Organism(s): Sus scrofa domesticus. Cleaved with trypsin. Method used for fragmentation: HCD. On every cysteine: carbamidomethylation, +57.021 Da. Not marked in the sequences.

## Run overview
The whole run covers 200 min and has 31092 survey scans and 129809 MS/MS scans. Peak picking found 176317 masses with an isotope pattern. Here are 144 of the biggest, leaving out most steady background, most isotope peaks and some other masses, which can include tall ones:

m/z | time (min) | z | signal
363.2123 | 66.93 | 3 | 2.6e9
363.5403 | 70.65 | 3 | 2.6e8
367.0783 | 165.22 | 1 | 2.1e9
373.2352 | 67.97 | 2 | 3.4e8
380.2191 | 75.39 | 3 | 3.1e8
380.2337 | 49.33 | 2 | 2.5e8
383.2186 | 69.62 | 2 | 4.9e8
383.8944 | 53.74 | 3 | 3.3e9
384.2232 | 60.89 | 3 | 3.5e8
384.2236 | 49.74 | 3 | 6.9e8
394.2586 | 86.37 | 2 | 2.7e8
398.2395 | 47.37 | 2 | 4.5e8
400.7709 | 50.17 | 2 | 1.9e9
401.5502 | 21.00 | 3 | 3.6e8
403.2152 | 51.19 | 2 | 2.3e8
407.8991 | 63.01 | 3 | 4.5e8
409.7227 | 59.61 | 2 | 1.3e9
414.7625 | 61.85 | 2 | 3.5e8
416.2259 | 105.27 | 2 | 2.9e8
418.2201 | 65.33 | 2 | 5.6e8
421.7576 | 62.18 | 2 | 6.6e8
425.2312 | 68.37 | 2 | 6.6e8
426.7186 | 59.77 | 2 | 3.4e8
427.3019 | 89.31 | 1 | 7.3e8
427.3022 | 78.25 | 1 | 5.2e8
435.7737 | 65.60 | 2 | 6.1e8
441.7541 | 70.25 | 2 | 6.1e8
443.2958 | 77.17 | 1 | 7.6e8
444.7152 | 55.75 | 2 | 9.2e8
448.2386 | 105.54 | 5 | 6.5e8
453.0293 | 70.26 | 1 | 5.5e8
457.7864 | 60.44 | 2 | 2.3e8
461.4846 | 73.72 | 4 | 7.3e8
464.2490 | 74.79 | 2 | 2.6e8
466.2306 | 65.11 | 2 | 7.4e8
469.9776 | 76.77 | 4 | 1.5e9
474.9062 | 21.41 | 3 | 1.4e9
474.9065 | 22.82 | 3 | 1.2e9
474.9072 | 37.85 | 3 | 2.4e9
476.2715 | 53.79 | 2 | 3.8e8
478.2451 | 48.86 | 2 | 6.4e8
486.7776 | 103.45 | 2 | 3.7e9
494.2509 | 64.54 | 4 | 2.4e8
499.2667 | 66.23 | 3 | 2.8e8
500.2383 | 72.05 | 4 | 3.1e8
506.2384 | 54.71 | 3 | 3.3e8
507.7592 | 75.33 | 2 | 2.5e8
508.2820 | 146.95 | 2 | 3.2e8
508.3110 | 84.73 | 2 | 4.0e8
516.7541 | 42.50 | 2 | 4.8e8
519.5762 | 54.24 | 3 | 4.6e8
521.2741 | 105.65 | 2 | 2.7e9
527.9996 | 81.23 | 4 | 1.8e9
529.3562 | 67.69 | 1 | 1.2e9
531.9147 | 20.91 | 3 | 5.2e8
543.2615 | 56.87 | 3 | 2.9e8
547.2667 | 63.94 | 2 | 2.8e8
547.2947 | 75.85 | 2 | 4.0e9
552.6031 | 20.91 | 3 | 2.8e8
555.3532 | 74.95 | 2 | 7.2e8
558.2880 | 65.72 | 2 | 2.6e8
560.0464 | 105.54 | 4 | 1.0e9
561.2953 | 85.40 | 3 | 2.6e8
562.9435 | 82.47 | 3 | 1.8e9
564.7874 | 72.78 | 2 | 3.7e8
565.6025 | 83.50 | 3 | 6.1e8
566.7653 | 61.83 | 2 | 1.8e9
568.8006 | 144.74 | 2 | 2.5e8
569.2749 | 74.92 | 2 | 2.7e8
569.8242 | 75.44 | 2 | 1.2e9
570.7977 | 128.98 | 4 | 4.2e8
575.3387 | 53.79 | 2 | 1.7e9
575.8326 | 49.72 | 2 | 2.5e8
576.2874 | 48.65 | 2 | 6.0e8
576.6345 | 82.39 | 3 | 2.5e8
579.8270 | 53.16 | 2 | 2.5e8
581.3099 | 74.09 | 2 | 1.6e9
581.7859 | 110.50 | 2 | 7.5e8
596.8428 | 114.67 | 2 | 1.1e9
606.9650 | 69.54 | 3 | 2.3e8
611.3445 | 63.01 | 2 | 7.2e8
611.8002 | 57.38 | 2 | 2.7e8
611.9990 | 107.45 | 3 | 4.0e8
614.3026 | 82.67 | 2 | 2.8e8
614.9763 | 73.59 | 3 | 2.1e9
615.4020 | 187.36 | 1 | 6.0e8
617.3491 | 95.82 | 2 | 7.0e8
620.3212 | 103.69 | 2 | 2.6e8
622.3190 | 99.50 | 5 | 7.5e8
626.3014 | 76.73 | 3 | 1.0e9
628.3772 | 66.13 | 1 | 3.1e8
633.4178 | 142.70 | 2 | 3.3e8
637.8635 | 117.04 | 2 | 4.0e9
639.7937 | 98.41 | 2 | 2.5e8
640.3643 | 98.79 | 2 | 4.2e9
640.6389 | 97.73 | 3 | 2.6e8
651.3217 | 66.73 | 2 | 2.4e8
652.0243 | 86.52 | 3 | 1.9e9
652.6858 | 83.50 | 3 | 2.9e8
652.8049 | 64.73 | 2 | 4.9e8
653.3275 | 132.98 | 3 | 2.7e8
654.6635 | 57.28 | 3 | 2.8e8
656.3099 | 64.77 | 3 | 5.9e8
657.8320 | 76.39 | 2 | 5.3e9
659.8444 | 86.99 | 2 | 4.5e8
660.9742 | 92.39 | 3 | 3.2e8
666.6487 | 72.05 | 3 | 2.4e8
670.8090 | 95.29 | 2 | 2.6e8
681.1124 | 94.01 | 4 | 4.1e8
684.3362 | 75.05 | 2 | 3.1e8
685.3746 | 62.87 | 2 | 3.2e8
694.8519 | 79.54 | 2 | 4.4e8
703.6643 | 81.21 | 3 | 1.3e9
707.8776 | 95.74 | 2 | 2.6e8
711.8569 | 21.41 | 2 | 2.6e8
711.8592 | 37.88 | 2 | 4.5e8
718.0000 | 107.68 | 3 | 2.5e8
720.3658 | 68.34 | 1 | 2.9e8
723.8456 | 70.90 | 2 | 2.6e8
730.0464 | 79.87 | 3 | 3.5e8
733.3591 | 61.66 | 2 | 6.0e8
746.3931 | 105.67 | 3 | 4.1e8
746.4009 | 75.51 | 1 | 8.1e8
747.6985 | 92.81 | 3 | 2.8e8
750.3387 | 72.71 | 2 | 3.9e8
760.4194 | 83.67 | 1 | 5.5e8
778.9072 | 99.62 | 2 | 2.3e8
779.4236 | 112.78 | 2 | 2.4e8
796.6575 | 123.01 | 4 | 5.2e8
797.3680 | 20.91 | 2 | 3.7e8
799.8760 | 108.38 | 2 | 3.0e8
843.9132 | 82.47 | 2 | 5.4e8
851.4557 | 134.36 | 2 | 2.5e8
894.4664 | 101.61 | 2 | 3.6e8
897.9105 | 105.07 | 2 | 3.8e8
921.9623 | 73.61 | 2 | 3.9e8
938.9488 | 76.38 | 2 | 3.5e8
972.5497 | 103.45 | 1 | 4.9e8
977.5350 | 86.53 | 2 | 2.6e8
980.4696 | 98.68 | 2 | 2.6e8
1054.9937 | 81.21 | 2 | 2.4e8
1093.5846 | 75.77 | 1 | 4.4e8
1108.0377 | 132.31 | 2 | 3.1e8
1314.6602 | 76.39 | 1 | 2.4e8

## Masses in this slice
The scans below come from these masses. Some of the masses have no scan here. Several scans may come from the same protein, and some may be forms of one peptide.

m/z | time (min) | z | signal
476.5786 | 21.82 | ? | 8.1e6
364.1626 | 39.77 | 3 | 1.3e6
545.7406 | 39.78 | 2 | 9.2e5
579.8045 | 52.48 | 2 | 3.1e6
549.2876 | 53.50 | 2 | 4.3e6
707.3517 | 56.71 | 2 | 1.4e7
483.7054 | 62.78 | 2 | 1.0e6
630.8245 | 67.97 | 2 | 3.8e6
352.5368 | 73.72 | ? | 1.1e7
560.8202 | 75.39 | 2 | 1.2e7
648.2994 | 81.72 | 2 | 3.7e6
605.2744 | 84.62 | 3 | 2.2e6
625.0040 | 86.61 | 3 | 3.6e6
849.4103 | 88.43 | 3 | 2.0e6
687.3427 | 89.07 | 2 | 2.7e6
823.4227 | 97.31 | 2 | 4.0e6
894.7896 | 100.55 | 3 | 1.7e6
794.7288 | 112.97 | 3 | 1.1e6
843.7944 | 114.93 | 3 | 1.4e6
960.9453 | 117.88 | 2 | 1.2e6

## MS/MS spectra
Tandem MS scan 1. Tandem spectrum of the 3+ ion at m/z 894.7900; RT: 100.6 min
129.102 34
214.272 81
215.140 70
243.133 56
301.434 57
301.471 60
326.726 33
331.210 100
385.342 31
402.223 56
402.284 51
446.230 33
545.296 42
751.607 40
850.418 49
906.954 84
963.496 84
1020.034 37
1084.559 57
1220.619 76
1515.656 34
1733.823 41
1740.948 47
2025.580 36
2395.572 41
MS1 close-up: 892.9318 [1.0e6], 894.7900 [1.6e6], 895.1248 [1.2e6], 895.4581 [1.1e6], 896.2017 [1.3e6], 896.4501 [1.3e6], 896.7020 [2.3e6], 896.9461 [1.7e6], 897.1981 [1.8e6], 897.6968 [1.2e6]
Suggested sequence: LESGQEIIIEERPGQELTDVN[+0.9840]GVR
Confidence in the match: fairly high, 90%
Marked peaks: y3 (331.21), y17++ (963.50), y16++ (906.95), y22++ (1220.62), a2 (215.14), y19++ (1084.56), b2 (243.13), y15++ (850.42), y5 (545.30), y18++ (1020.03), y4 (446.23)

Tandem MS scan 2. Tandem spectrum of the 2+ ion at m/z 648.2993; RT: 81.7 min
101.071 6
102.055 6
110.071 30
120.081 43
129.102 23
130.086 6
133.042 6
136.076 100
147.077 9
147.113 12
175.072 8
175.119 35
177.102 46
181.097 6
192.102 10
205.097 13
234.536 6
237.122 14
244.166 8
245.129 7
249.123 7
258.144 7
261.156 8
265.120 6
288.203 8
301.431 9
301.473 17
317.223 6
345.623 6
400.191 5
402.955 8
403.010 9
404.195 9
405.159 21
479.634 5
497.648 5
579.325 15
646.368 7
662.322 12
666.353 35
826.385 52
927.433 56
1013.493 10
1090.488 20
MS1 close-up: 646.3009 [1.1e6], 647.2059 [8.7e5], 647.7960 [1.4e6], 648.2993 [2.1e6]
Suggested sequence: GFYTCSYQLR with an M+1 precursor
Confidence in the match: high, 99%
Marked peaks: imm Y (136.08), y7 (927.43), y6 (826.39), a2 (177.10), imm F (120.08), y1 (175.12), y5 (666.35), y8 (1090.49), y4 (579.33), int. YT-CO (237.12), b2 (205.10), y2 (288.20), imm Q (101.07), int. YT (265.12), imm C(cam) (133.04)

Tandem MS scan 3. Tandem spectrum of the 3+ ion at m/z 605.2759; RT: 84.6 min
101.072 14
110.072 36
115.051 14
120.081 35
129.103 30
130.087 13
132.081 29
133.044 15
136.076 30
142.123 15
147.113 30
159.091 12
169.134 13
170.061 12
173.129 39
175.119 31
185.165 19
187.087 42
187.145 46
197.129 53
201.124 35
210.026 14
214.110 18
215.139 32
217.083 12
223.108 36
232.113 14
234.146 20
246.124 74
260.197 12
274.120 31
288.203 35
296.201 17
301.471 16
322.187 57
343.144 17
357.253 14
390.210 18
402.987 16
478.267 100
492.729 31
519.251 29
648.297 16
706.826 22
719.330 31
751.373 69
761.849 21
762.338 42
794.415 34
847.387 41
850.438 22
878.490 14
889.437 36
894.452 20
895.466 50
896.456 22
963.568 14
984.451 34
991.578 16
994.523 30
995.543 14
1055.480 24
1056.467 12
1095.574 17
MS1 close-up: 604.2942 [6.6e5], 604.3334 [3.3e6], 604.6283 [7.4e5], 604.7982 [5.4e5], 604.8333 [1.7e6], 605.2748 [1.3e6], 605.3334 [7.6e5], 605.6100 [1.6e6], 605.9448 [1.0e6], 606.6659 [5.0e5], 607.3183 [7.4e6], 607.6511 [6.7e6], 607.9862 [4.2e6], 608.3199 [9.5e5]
Suggested sequence: SWQDELAHQAEEGSAR
Confidence in the match: high, 99%
Marked peaks: a2 (246.12), int. LAH (322.19), y14-NH3++ (762.34), y8 (847.39), imm H (110.07), y9 (984.45), y9++ (492.73), b2 (274.12), y7 (719.33), y1 (175.12), y5 (519.25), y10 (1055.48), y13++ (706.83), y14-H2O++ (761.85), y4 (390.21), y6 (648.30), imm Q (101.07), imm W (159.09)

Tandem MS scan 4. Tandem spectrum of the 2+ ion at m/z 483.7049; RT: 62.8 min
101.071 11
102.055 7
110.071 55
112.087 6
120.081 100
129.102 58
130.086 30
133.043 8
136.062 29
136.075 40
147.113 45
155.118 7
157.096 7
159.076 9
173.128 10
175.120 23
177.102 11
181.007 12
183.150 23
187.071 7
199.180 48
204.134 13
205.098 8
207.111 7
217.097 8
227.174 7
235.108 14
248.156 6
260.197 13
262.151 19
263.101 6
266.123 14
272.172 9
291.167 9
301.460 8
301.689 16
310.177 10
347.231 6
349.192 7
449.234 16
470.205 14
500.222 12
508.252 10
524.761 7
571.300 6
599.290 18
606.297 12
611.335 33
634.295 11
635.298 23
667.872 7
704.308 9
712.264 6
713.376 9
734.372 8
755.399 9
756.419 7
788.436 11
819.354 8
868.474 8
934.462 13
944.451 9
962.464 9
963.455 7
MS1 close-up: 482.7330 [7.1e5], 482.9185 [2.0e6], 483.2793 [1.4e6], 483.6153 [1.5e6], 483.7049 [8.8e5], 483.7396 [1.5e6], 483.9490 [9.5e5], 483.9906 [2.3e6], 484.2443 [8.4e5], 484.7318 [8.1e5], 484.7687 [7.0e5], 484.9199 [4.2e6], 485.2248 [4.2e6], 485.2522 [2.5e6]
Suggested sequence: FDAYCYK
Confidence in the match: fairly high, 95%
Marked peaks: imm F (120.08), y1-H2O (129.10), y1 (147.11), imm Y (136.08), y1-NH3 (130.09), y3 (470.21), a2 (235.11), y2 (310.18), y5 (704.31), imm C(cam) (133.04), b2 (263.10)

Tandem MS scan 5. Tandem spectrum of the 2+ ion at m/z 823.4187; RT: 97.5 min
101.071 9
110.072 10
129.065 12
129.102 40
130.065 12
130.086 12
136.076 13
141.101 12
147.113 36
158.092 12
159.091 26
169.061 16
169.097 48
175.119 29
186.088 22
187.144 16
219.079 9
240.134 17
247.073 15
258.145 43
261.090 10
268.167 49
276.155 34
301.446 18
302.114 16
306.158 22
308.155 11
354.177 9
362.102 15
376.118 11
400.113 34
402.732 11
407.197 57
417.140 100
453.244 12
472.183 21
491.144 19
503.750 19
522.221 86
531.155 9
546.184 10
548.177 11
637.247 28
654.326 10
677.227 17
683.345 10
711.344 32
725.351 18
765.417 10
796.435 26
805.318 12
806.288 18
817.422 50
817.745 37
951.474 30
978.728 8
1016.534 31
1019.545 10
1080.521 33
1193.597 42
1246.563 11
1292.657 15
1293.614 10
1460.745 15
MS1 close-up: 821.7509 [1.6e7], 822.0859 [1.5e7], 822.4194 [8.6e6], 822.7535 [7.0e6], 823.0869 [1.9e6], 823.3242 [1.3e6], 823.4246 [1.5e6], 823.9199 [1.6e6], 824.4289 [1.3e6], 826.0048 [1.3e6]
Suggested sequence: GQPAVIEGELYNEVK
Confidence in the match: fairly high, 85%
Other candidates: anything else (very low, 15%)
Marked peaks: y10 (1193.60), y1-H2O (129.10), y1 (147.11), y9 (1080.52), y8 (951.47), b2 (186.09), b2-NH3 (169.06), y13 (1460.75), y11 (1292.66), imm Y (136.08), b5 (453.24), a2 (158.09), y1-NH3 (130.09), y6 (765.42), imm Q (101.07), b4 (354.18)

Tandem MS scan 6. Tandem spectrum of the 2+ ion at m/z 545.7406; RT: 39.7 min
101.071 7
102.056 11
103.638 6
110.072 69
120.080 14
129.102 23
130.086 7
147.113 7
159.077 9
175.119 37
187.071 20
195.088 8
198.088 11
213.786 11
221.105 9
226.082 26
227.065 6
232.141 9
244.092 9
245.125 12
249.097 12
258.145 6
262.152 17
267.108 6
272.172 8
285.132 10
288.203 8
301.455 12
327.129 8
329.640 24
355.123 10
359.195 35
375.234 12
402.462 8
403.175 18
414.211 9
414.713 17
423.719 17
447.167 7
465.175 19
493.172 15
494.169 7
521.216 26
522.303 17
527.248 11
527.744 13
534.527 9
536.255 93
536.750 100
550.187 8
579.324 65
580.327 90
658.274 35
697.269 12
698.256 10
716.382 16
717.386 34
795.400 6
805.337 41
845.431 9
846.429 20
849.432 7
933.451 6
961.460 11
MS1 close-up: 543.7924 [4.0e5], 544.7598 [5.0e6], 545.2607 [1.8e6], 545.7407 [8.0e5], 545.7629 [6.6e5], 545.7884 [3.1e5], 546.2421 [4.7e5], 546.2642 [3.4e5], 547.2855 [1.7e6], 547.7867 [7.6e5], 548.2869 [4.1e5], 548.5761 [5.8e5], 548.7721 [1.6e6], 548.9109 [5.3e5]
Suggested sequence: DAVFHCEGR
Confidence in the match: high, 99%
Marked peaks: imm H (110.07), y6 (805.34), y1 (175.12), y5 (658.27), y4 (521.22), y5++ (329.64), b2 (187.07), y6++ (403.18), imm F (120.08), imm E (102.06), y2 (232.14), a2 (159.08), a3 (258.15)

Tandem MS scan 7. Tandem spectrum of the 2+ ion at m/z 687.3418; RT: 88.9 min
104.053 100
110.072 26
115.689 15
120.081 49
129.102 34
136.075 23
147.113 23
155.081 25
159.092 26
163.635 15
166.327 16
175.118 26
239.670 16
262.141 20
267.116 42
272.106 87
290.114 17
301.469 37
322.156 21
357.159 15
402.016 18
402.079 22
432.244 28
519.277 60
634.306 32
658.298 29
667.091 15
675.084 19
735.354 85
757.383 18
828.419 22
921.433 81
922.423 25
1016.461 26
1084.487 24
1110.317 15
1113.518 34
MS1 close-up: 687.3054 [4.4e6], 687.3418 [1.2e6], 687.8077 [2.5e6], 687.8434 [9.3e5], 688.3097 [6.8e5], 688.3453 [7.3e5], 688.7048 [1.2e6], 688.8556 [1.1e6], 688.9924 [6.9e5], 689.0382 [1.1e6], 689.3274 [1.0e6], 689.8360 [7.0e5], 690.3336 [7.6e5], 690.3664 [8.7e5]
Suggested sequence: FLPGMAVSYSSSK
Confidence in the match: high, 99%
Marked peaks: imm M (104.05), imm F (120.08), y11 (1113.52), y1-H2O (129.10), y6 (658.30), y10 (1016.46), imm Y (136.08), y1 (147.11), y8 (828.42), y7 (757.38), int. PGMA (357.16)

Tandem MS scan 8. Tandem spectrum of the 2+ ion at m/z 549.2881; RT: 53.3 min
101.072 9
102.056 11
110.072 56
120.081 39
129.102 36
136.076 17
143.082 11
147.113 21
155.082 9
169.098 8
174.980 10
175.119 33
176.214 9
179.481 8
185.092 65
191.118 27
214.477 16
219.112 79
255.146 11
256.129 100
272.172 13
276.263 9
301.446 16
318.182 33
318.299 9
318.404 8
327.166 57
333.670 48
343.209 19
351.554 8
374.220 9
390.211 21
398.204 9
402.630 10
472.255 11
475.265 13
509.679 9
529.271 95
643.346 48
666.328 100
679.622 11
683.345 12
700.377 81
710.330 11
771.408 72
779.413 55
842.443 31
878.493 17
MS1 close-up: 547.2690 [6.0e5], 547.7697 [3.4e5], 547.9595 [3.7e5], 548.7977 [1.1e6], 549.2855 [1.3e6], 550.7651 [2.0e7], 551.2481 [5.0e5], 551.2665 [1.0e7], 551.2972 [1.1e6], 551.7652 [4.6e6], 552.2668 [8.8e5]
Suggested sequence: [+42.0106]-AAAAAGPATAQR
Confidence in the match: high, 99%
Marked peaks: b3 (256.13), y5-NH3 (529.27), y7 (700.38), y8 (771.41), b2 (185.09), b4 (327.17), y6 (643.35), y1 (175.12), y9 (842.44), y4 (475.27), y7-NH3 (683.35), int. AA (143.08), imm Q (101.07), b5 (398.20), int. GP (155.08), y3 (374.22), int. PA (169.10)
Another precursor seems to contribute: FAVLHGEAPR, 2+, precursor 548.80. Ions: b2 (219.11), y2 (272.17), b3 (318.18), y3 (343.21), y4 (472.26), y6 (666.33), y7 (779.41)

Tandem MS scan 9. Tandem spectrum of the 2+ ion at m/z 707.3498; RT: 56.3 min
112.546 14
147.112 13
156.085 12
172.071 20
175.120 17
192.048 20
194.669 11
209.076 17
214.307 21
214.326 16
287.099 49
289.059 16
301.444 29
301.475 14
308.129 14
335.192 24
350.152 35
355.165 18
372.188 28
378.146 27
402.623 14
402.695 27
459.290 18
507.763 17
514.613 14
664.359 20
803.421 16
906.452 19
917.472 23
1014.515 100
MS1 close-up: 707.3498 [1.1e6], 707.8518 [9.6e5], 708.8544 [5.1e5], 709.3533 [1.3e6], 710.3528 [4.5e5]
Suggested sequence: GGGDLPNSQEALQK
Confidence in the match: high, 99%
Marked peaks: y9 (1014.52), b4 (287.10), y8 (917.47), b3 (172.07), y4 (459.29), y9++ (507.76), y7 (803.42), y1 (147.11)

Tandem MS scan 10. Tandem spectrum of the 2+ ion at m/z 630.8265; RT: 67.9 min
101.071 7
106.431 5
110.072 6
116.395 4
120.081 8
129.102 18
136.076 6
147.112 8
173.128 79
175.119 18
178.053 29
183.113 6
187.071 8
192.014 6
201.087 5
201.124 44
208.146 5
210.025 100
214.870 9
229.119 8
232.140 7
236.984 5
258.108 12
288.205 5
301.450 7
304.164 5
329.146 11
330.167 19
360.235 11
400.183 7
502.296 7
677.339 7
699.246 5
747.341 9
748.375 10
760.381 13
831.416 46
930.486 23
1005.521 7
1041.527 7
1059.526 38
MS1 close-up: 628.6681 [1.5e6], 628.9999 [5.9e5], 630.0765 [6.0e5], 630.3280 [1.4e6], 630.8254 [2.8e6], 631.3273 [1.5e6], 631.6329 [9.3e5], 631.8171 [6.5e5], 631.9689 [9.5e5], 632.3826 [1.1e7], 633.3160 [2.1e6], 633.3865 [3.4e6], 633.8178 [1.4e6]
Suggested sequence: TVEVAEEEVVR with an M+1 precursor
Confidence in the match: high, 99%
Marked peaks: a2 (173.13), y7 (831.42), b2 (201.12), y9 (1059.53), y8 (930.49), b3 (330.17), y1 (175.12), y6 (760.38), int. VE (229.12), y9-H2O (1041.53), y4 (502.30), b2-H2O (183.11), int. AE (201.09)

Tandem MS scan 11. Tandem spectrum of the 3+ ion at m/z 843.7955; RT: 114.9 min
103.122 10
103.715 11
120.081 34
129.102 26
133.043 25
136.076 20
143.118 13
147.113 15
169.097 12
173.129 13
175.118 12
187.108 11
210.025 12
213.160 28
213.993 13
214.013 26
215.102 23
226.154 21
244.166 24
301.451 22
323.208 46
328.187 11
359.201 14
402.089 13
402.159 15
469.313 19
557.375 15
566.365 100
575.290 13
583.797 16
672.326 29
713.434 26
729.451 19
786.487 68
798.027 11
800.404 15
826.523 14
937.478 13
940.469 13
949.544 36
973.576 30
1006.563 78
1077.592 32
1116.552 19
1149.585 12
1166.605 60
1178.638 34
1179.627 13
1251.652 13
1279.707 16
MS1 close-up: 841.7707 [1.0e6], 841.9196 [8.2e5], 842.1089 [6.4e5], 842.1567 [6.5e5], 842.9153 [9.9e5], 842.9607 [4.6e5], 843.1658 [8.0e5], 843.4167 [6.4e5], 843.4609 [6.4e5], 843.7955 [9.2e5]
Suggested sequence: VIVLTHCNTGALATAGYGTALGVIR with an M+1 precursor
Confidence in the match: high, 99%
Marked peaks: y10 (1006.56), y8 (786.49), b11 (1166.61), b6-H2O++ (323.21), y9 (949.54), y12 (1178.64), y11 (1077.59), b2 (213.16), imm C(cam) (133.04), imm Y (136.08), y7 (729.45), b12 (1279.71), b11++ (583.80), y5 (557.38), b8 (937.48), b11-NH3++ (575.29), y1 (175.12), b11-NH3 (1149.59)

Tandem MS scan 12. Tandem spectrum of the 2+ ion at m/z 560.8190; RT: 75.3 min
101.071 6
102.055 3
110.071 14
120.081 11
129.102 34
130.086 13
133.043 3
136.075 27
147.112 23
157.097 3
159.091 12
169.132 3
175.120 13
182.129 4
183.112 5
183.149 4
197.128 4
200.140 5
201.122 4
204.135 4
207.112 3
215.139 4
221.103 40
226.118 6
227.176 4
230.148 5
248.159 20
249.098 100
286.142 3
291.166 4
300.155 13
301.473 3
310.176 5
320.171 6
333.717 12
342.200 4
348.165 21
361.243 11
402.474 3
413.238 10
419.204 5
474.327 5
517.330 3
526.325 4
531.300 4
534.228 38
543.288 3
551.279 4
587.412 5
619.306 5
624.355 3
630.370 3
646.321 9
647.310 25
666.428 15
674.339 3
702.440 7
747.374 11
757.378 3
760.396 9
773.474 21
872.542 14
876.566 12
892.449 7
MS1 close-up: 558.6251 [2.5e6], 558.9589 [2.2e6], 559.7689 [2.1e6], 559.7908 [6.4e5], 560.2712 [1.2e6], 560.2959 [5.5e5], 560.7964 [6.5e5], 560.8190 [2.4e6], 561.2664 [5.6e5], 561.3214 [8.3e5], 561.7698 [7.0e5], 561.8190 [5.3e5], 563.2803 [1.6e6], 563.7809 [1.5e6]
Suggested sequence: EAFEIGLLTK
Confidence in the match: fairly high, 90%
Marked peaks: y1-H2O (129.10), b6 (647.31), y1 (147.11), y7 (773.47), y2 (248.16), int. EIG (300.16), y1-NH3 (130.09), imm F (120.08), y3 (361.24), int. EIGL (413.24), b7 (760.40), y2-H2O (230.15), a6 (619.31), y4 (474.33), a1 (102.06)

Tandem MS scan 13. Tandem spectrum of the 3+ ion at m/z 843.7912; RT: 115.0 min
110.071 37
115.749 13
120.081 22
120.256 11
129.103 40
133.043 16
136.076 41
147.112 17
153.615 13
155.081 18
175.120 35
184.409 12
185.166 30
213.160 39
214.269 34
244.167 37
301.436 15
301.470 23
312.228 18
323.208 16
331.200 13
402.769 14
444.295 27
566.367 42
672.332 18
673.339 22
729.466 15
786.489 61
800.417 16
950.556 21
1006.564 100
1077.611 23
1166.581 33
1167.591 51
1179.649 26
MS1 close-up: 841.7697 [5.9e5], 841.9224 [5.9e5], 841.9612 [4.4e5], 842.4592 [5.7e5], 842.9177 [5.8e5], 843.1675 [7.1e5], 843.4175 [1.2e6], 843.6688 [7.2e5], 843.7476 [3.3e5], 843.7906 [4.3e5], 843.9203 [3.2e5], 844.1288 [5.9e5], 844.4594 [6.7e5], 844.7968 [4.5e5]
Suggested sequence: VIVLTHCN[+0.9840]TGALATAGYGTALGVIR
Confidence in the match: medium, 75%
Other candidates: VIVLTHCNTGALATAGYGTALGVIR with an M+1 precursor (very low, 15%)
The 1 Da shift has two readings: isotope or deamidation.
Marked peaks (top candidate): y10 (1006.56), y8 (786.49), b11 (1167.59), imm Y (136.08), b2 (213.16), imm H (110.07), y1 (175.12), a2 (185.17), y4 (444.30), y11 (1077.61), b3 (312.23), imm C(cam) (133.04), b6-H2O++ (323.21), y7 (729.47)

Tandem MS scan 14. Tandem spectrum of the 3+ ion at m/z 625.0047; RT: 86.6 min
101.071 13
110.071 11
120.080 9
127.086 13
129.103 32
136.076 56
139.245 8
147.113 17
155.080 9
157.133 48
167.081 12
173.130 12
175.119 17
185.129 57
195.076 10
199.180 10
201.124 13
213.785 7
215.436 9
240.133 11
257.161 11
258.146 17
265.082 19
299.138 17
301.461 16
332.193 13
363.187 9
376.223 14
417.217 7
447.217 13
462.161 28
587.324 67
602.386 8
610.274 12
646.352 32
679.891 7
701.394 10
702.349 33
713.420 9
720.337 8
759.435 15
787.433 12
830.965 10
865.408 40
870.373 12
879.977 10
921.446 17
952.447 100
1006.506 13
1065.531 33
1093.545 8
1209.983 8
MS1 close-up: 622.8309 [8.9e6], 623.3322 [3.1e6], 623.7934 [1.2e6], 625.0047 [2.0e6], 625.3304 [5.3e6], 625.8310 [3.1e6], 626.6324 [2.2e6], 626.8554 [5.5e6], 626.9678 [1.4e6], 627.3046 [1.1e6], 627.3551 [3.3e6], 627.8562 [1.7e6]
Suggested sequence: NPSTNFREPVQLLTQK with an M+1 precursor
Confidence in the match: fairly high, 90%
Marked peaks: y1-H2O (129.10), b3 (299.14), y2-NH3 (258.15), y1 (147.11), y3 (376.22), imm Q (101.07), y13++ (787.43), y2-H2O (257.16), b2-NH3 (195.08), y14++ (830.97), y6-NH3 (713.42), imm F (120.08), y5 (602.39), y11++ (679.89)

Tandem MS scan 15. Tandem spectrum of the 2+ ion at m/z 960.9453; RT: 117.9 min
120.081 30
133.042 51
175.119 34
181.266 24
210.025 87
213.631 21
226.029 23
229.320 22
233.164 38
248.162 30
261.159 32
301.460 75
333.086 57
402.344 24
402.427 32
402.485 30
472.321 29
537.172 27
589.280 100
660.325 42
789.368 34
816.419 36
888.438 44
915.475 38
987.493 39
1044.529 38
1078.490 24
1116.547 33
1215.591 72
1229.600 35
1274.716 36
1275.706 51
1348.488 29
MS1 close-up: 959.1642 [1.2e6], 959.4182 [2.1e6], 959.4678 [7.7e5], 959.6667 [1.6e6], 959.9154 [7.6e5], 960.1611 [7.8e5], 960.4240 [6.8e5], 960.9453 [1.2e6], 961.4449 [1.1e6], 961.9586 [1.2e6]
Suggested sequence: EGDDQFLEVVEAPEDTK
Confidence in the match: fairly high, 90%
Marked peaks: y5 (589.28), y8 (888.44), y6 (660.33), y7 (789.37), y10 (1116.55), y2 (248.16), imm F (120.08)

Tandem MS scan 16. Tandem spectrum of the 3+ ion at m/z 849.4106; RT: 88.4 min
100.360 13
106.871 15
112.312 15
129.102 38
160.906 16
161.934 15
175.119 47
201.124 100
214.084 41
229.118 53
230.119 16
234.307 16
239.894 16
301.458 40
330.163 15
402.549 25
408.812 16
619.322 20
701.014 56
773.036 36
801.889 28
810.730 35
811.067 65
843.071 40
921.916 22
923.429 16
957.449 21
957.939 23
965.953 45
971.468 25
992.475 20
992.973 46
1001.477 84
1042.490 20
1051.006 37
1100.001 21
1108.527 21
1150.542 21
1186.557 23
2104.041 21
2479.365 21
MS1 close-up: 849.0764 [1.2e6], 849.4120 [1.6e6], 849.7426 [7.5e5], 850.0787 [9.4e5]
Suggested sequence: DLTDVAAQEAEREGATEEAVRER with an M+1 precursor
Confidence in the match: fairly high, 90%
Marked peaks: a2 (201.12), y18++ (1001.48), y22+++ iso1 (811.07), b2 (229.12), y1 (175.12), y18-NH3++ (992.97), y17++ (965.95), prec-H2O+++ (843.07), y19++ (1051.01), y21+++ (773.04), y22+++ (810.73), y14++ (801.89), y8-H2O (971.47), y16-NH3++ (921.92), y20-NH3++ (1100.00), y17-NH3++ (957.45), y21-NH3++ (1150.54), y20++ (1108.53), y19-NH3++ (1042.49), y18-H2O++ (992.48), b3 (330.16)

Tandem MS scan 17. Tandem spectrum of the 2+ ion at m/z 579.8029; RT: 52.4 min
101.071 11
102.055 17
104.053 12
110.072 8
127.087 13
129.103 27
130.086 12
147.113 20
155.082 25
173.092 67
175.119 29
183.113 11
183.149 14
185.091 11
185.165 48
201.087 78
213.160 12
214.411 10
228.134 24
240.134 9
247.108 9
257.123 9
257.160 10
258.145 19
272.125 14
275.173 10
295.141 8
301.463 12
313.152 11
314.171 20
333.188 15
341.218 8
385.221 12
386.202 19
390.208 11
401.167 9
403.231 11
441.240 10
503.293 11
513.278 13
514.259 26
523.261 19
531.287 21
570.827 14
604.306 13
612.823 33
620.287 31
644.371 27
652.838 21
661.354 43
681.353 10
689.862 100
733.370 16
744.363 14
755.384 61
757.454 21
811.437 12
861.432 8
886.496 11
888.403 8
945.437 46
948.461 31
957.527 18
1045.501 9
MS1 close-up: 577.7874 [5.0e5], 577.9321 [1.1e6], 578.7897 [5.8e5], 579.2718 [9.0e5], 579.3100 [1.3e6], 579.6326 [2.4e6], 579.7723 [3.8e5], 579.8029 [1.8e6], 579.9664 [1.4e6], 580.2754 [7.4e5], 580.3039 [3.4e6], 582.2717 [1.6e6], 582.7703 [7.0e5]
Suggested sequence: LPSQISAGEEK
Confidence in the match: high, 99%
Marked peaks: y6 (620.29), y9 (948.46), y1-H2O (129.10), y10-H2O++ (514.26), y1 (147.11), y2-H2O (258.15), y10++ (523.26), imm E (102.06), y7 (733.37), a2 (183.15), y1-NH3 (130.09), imm Q (101.07), y8 (861.43)

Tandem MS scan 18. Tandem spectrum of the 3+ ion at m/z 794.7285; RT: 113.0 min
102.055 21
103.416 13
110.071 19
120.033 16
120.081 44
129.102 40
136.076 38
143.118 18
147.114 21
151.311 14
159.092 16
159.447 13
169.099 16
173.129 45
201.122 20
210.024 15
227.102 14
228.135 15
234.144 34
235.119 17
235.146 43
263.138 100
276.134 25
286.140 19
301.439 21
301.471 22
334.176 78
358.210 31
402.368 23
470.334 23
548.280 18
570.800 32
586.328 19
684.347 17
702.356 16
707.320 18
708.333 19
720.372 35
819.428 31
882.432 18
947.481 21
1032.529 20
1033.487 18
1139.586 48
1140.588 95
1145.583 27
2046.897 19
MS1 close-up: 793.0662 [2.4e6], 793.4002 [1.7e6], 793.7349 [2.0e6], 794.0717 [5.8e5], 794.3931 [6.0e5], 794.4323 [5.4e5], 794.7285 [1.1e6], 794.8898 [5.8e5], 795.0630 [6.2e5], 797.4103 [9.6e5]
Suggested sequence: HPAVESVVQCEIDEDVIQVSK with an M+1 precursor
Confidence in the match: fairly high, 90%
Marked peaks: y1-H2O (129.10), b7 (720.37), y2 (234.14), b8 (819.43), y10 (1145.58), y1 (147.11), b9 (947.48), imm E (102.06), y9 (1032.53), imm H (110.07), b2 (235.12), b7-H2O (702.36)

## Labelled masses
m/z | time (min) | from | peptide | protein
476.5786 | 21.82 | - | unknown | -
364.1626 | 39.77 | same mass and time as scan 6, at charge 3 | DAVFHCEGR | Alpha-1-B glycoprotein (A0A8D1N1G2)
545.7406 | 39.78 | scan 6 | DAVFHCEGR | Alpha-1-B glycoprotein (A0A8D1N1G2)
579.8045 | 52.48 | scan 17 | LPSQISAGEEK | Metadherin (A0A8D0T7B9)
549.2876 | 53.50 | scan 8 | [+42.0106]-AAAAAGPATAQR | SUGT1
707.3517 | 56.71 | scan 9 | GGGDLPNSQEALQK | DDAH2
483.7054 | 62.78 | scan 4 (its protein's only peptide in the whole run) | FDAYCYK | VCAN (rests on one peptide)
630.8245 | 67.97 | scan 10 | TVEVAEEEVVR with an M+1 precursor | Metadherin (A0A8D0T7B9)
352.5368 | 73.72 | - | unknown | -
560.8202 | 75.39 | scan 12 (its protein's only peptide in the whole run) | EAFEIGLLTK | Alpha-type protein kinase domain-containing protein (A0A4X1UWT9) (rests on one peptide)
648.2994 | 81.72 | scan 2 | GFYTCSYQLR with an M+1 precursor | Alpha-1-B glycoprotein (A0A8D1N1G2)
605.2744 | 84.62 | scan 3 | SWQDELAHQAEEGSAR | Metadherin (A0A8D0T7B9)
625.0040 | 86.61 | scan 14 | NPSTNFREPVQLLTQK with an M+1 precursor | SRM
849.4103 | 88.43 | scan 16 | DLTDVAAQEAEREGATEEAVRER with an M+1 precursor | MRI1
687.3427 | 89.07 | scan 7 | FLPGMAVSYSSSK | SRM
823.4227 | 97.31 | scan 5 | GQPAVIEGELYNEVK | NUDC
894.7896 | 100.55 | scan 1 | LESGQEIIIEERPGQELTDVN[+0.9840]GVR | MRI1
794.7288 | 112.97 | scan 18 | HPAVESVVQCEIDEDVIQVSK with an M+1 precursor | SRM
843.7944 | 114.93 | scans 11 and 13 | VIVLTHCNTGALATAGYGTALGVIR with an M+1 precursor | MRI1
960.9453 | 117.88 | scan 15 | EGDDQFLEVVEAPEDTK | Alpha-1-B glycoprotein (A0A8D1N1G2)

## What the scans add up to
- Scans 1, 11, 13 and 16: 3 peptides of Methylthioribose-1-phosphate isomerase (MRI1, A0A8D1Q6A0). These scans cover residues 166-188, 226-250 and 353-376 of its 422 residues.
- Scans 2, 6 and 15: 3 peptides of Alpha-1-B glycoprotein (A0A8D1N1G2). These scans cover residues 156-172, 289-298 and 437-445 of its 511 residues.
- Scans 3, 10 and 17: 3 peptides of Metadherin (A0A8D0T7B9). These scans cover residues 5-20, 132-142 and 293-303 of its 613 residues.
- Scans 7, 14 and 18: 3 peptides of Spermidine synthase (SRM, A0A8D1QVL5). These scans cover residues 114-134, 136-148 and 254-269 of its 323 residues.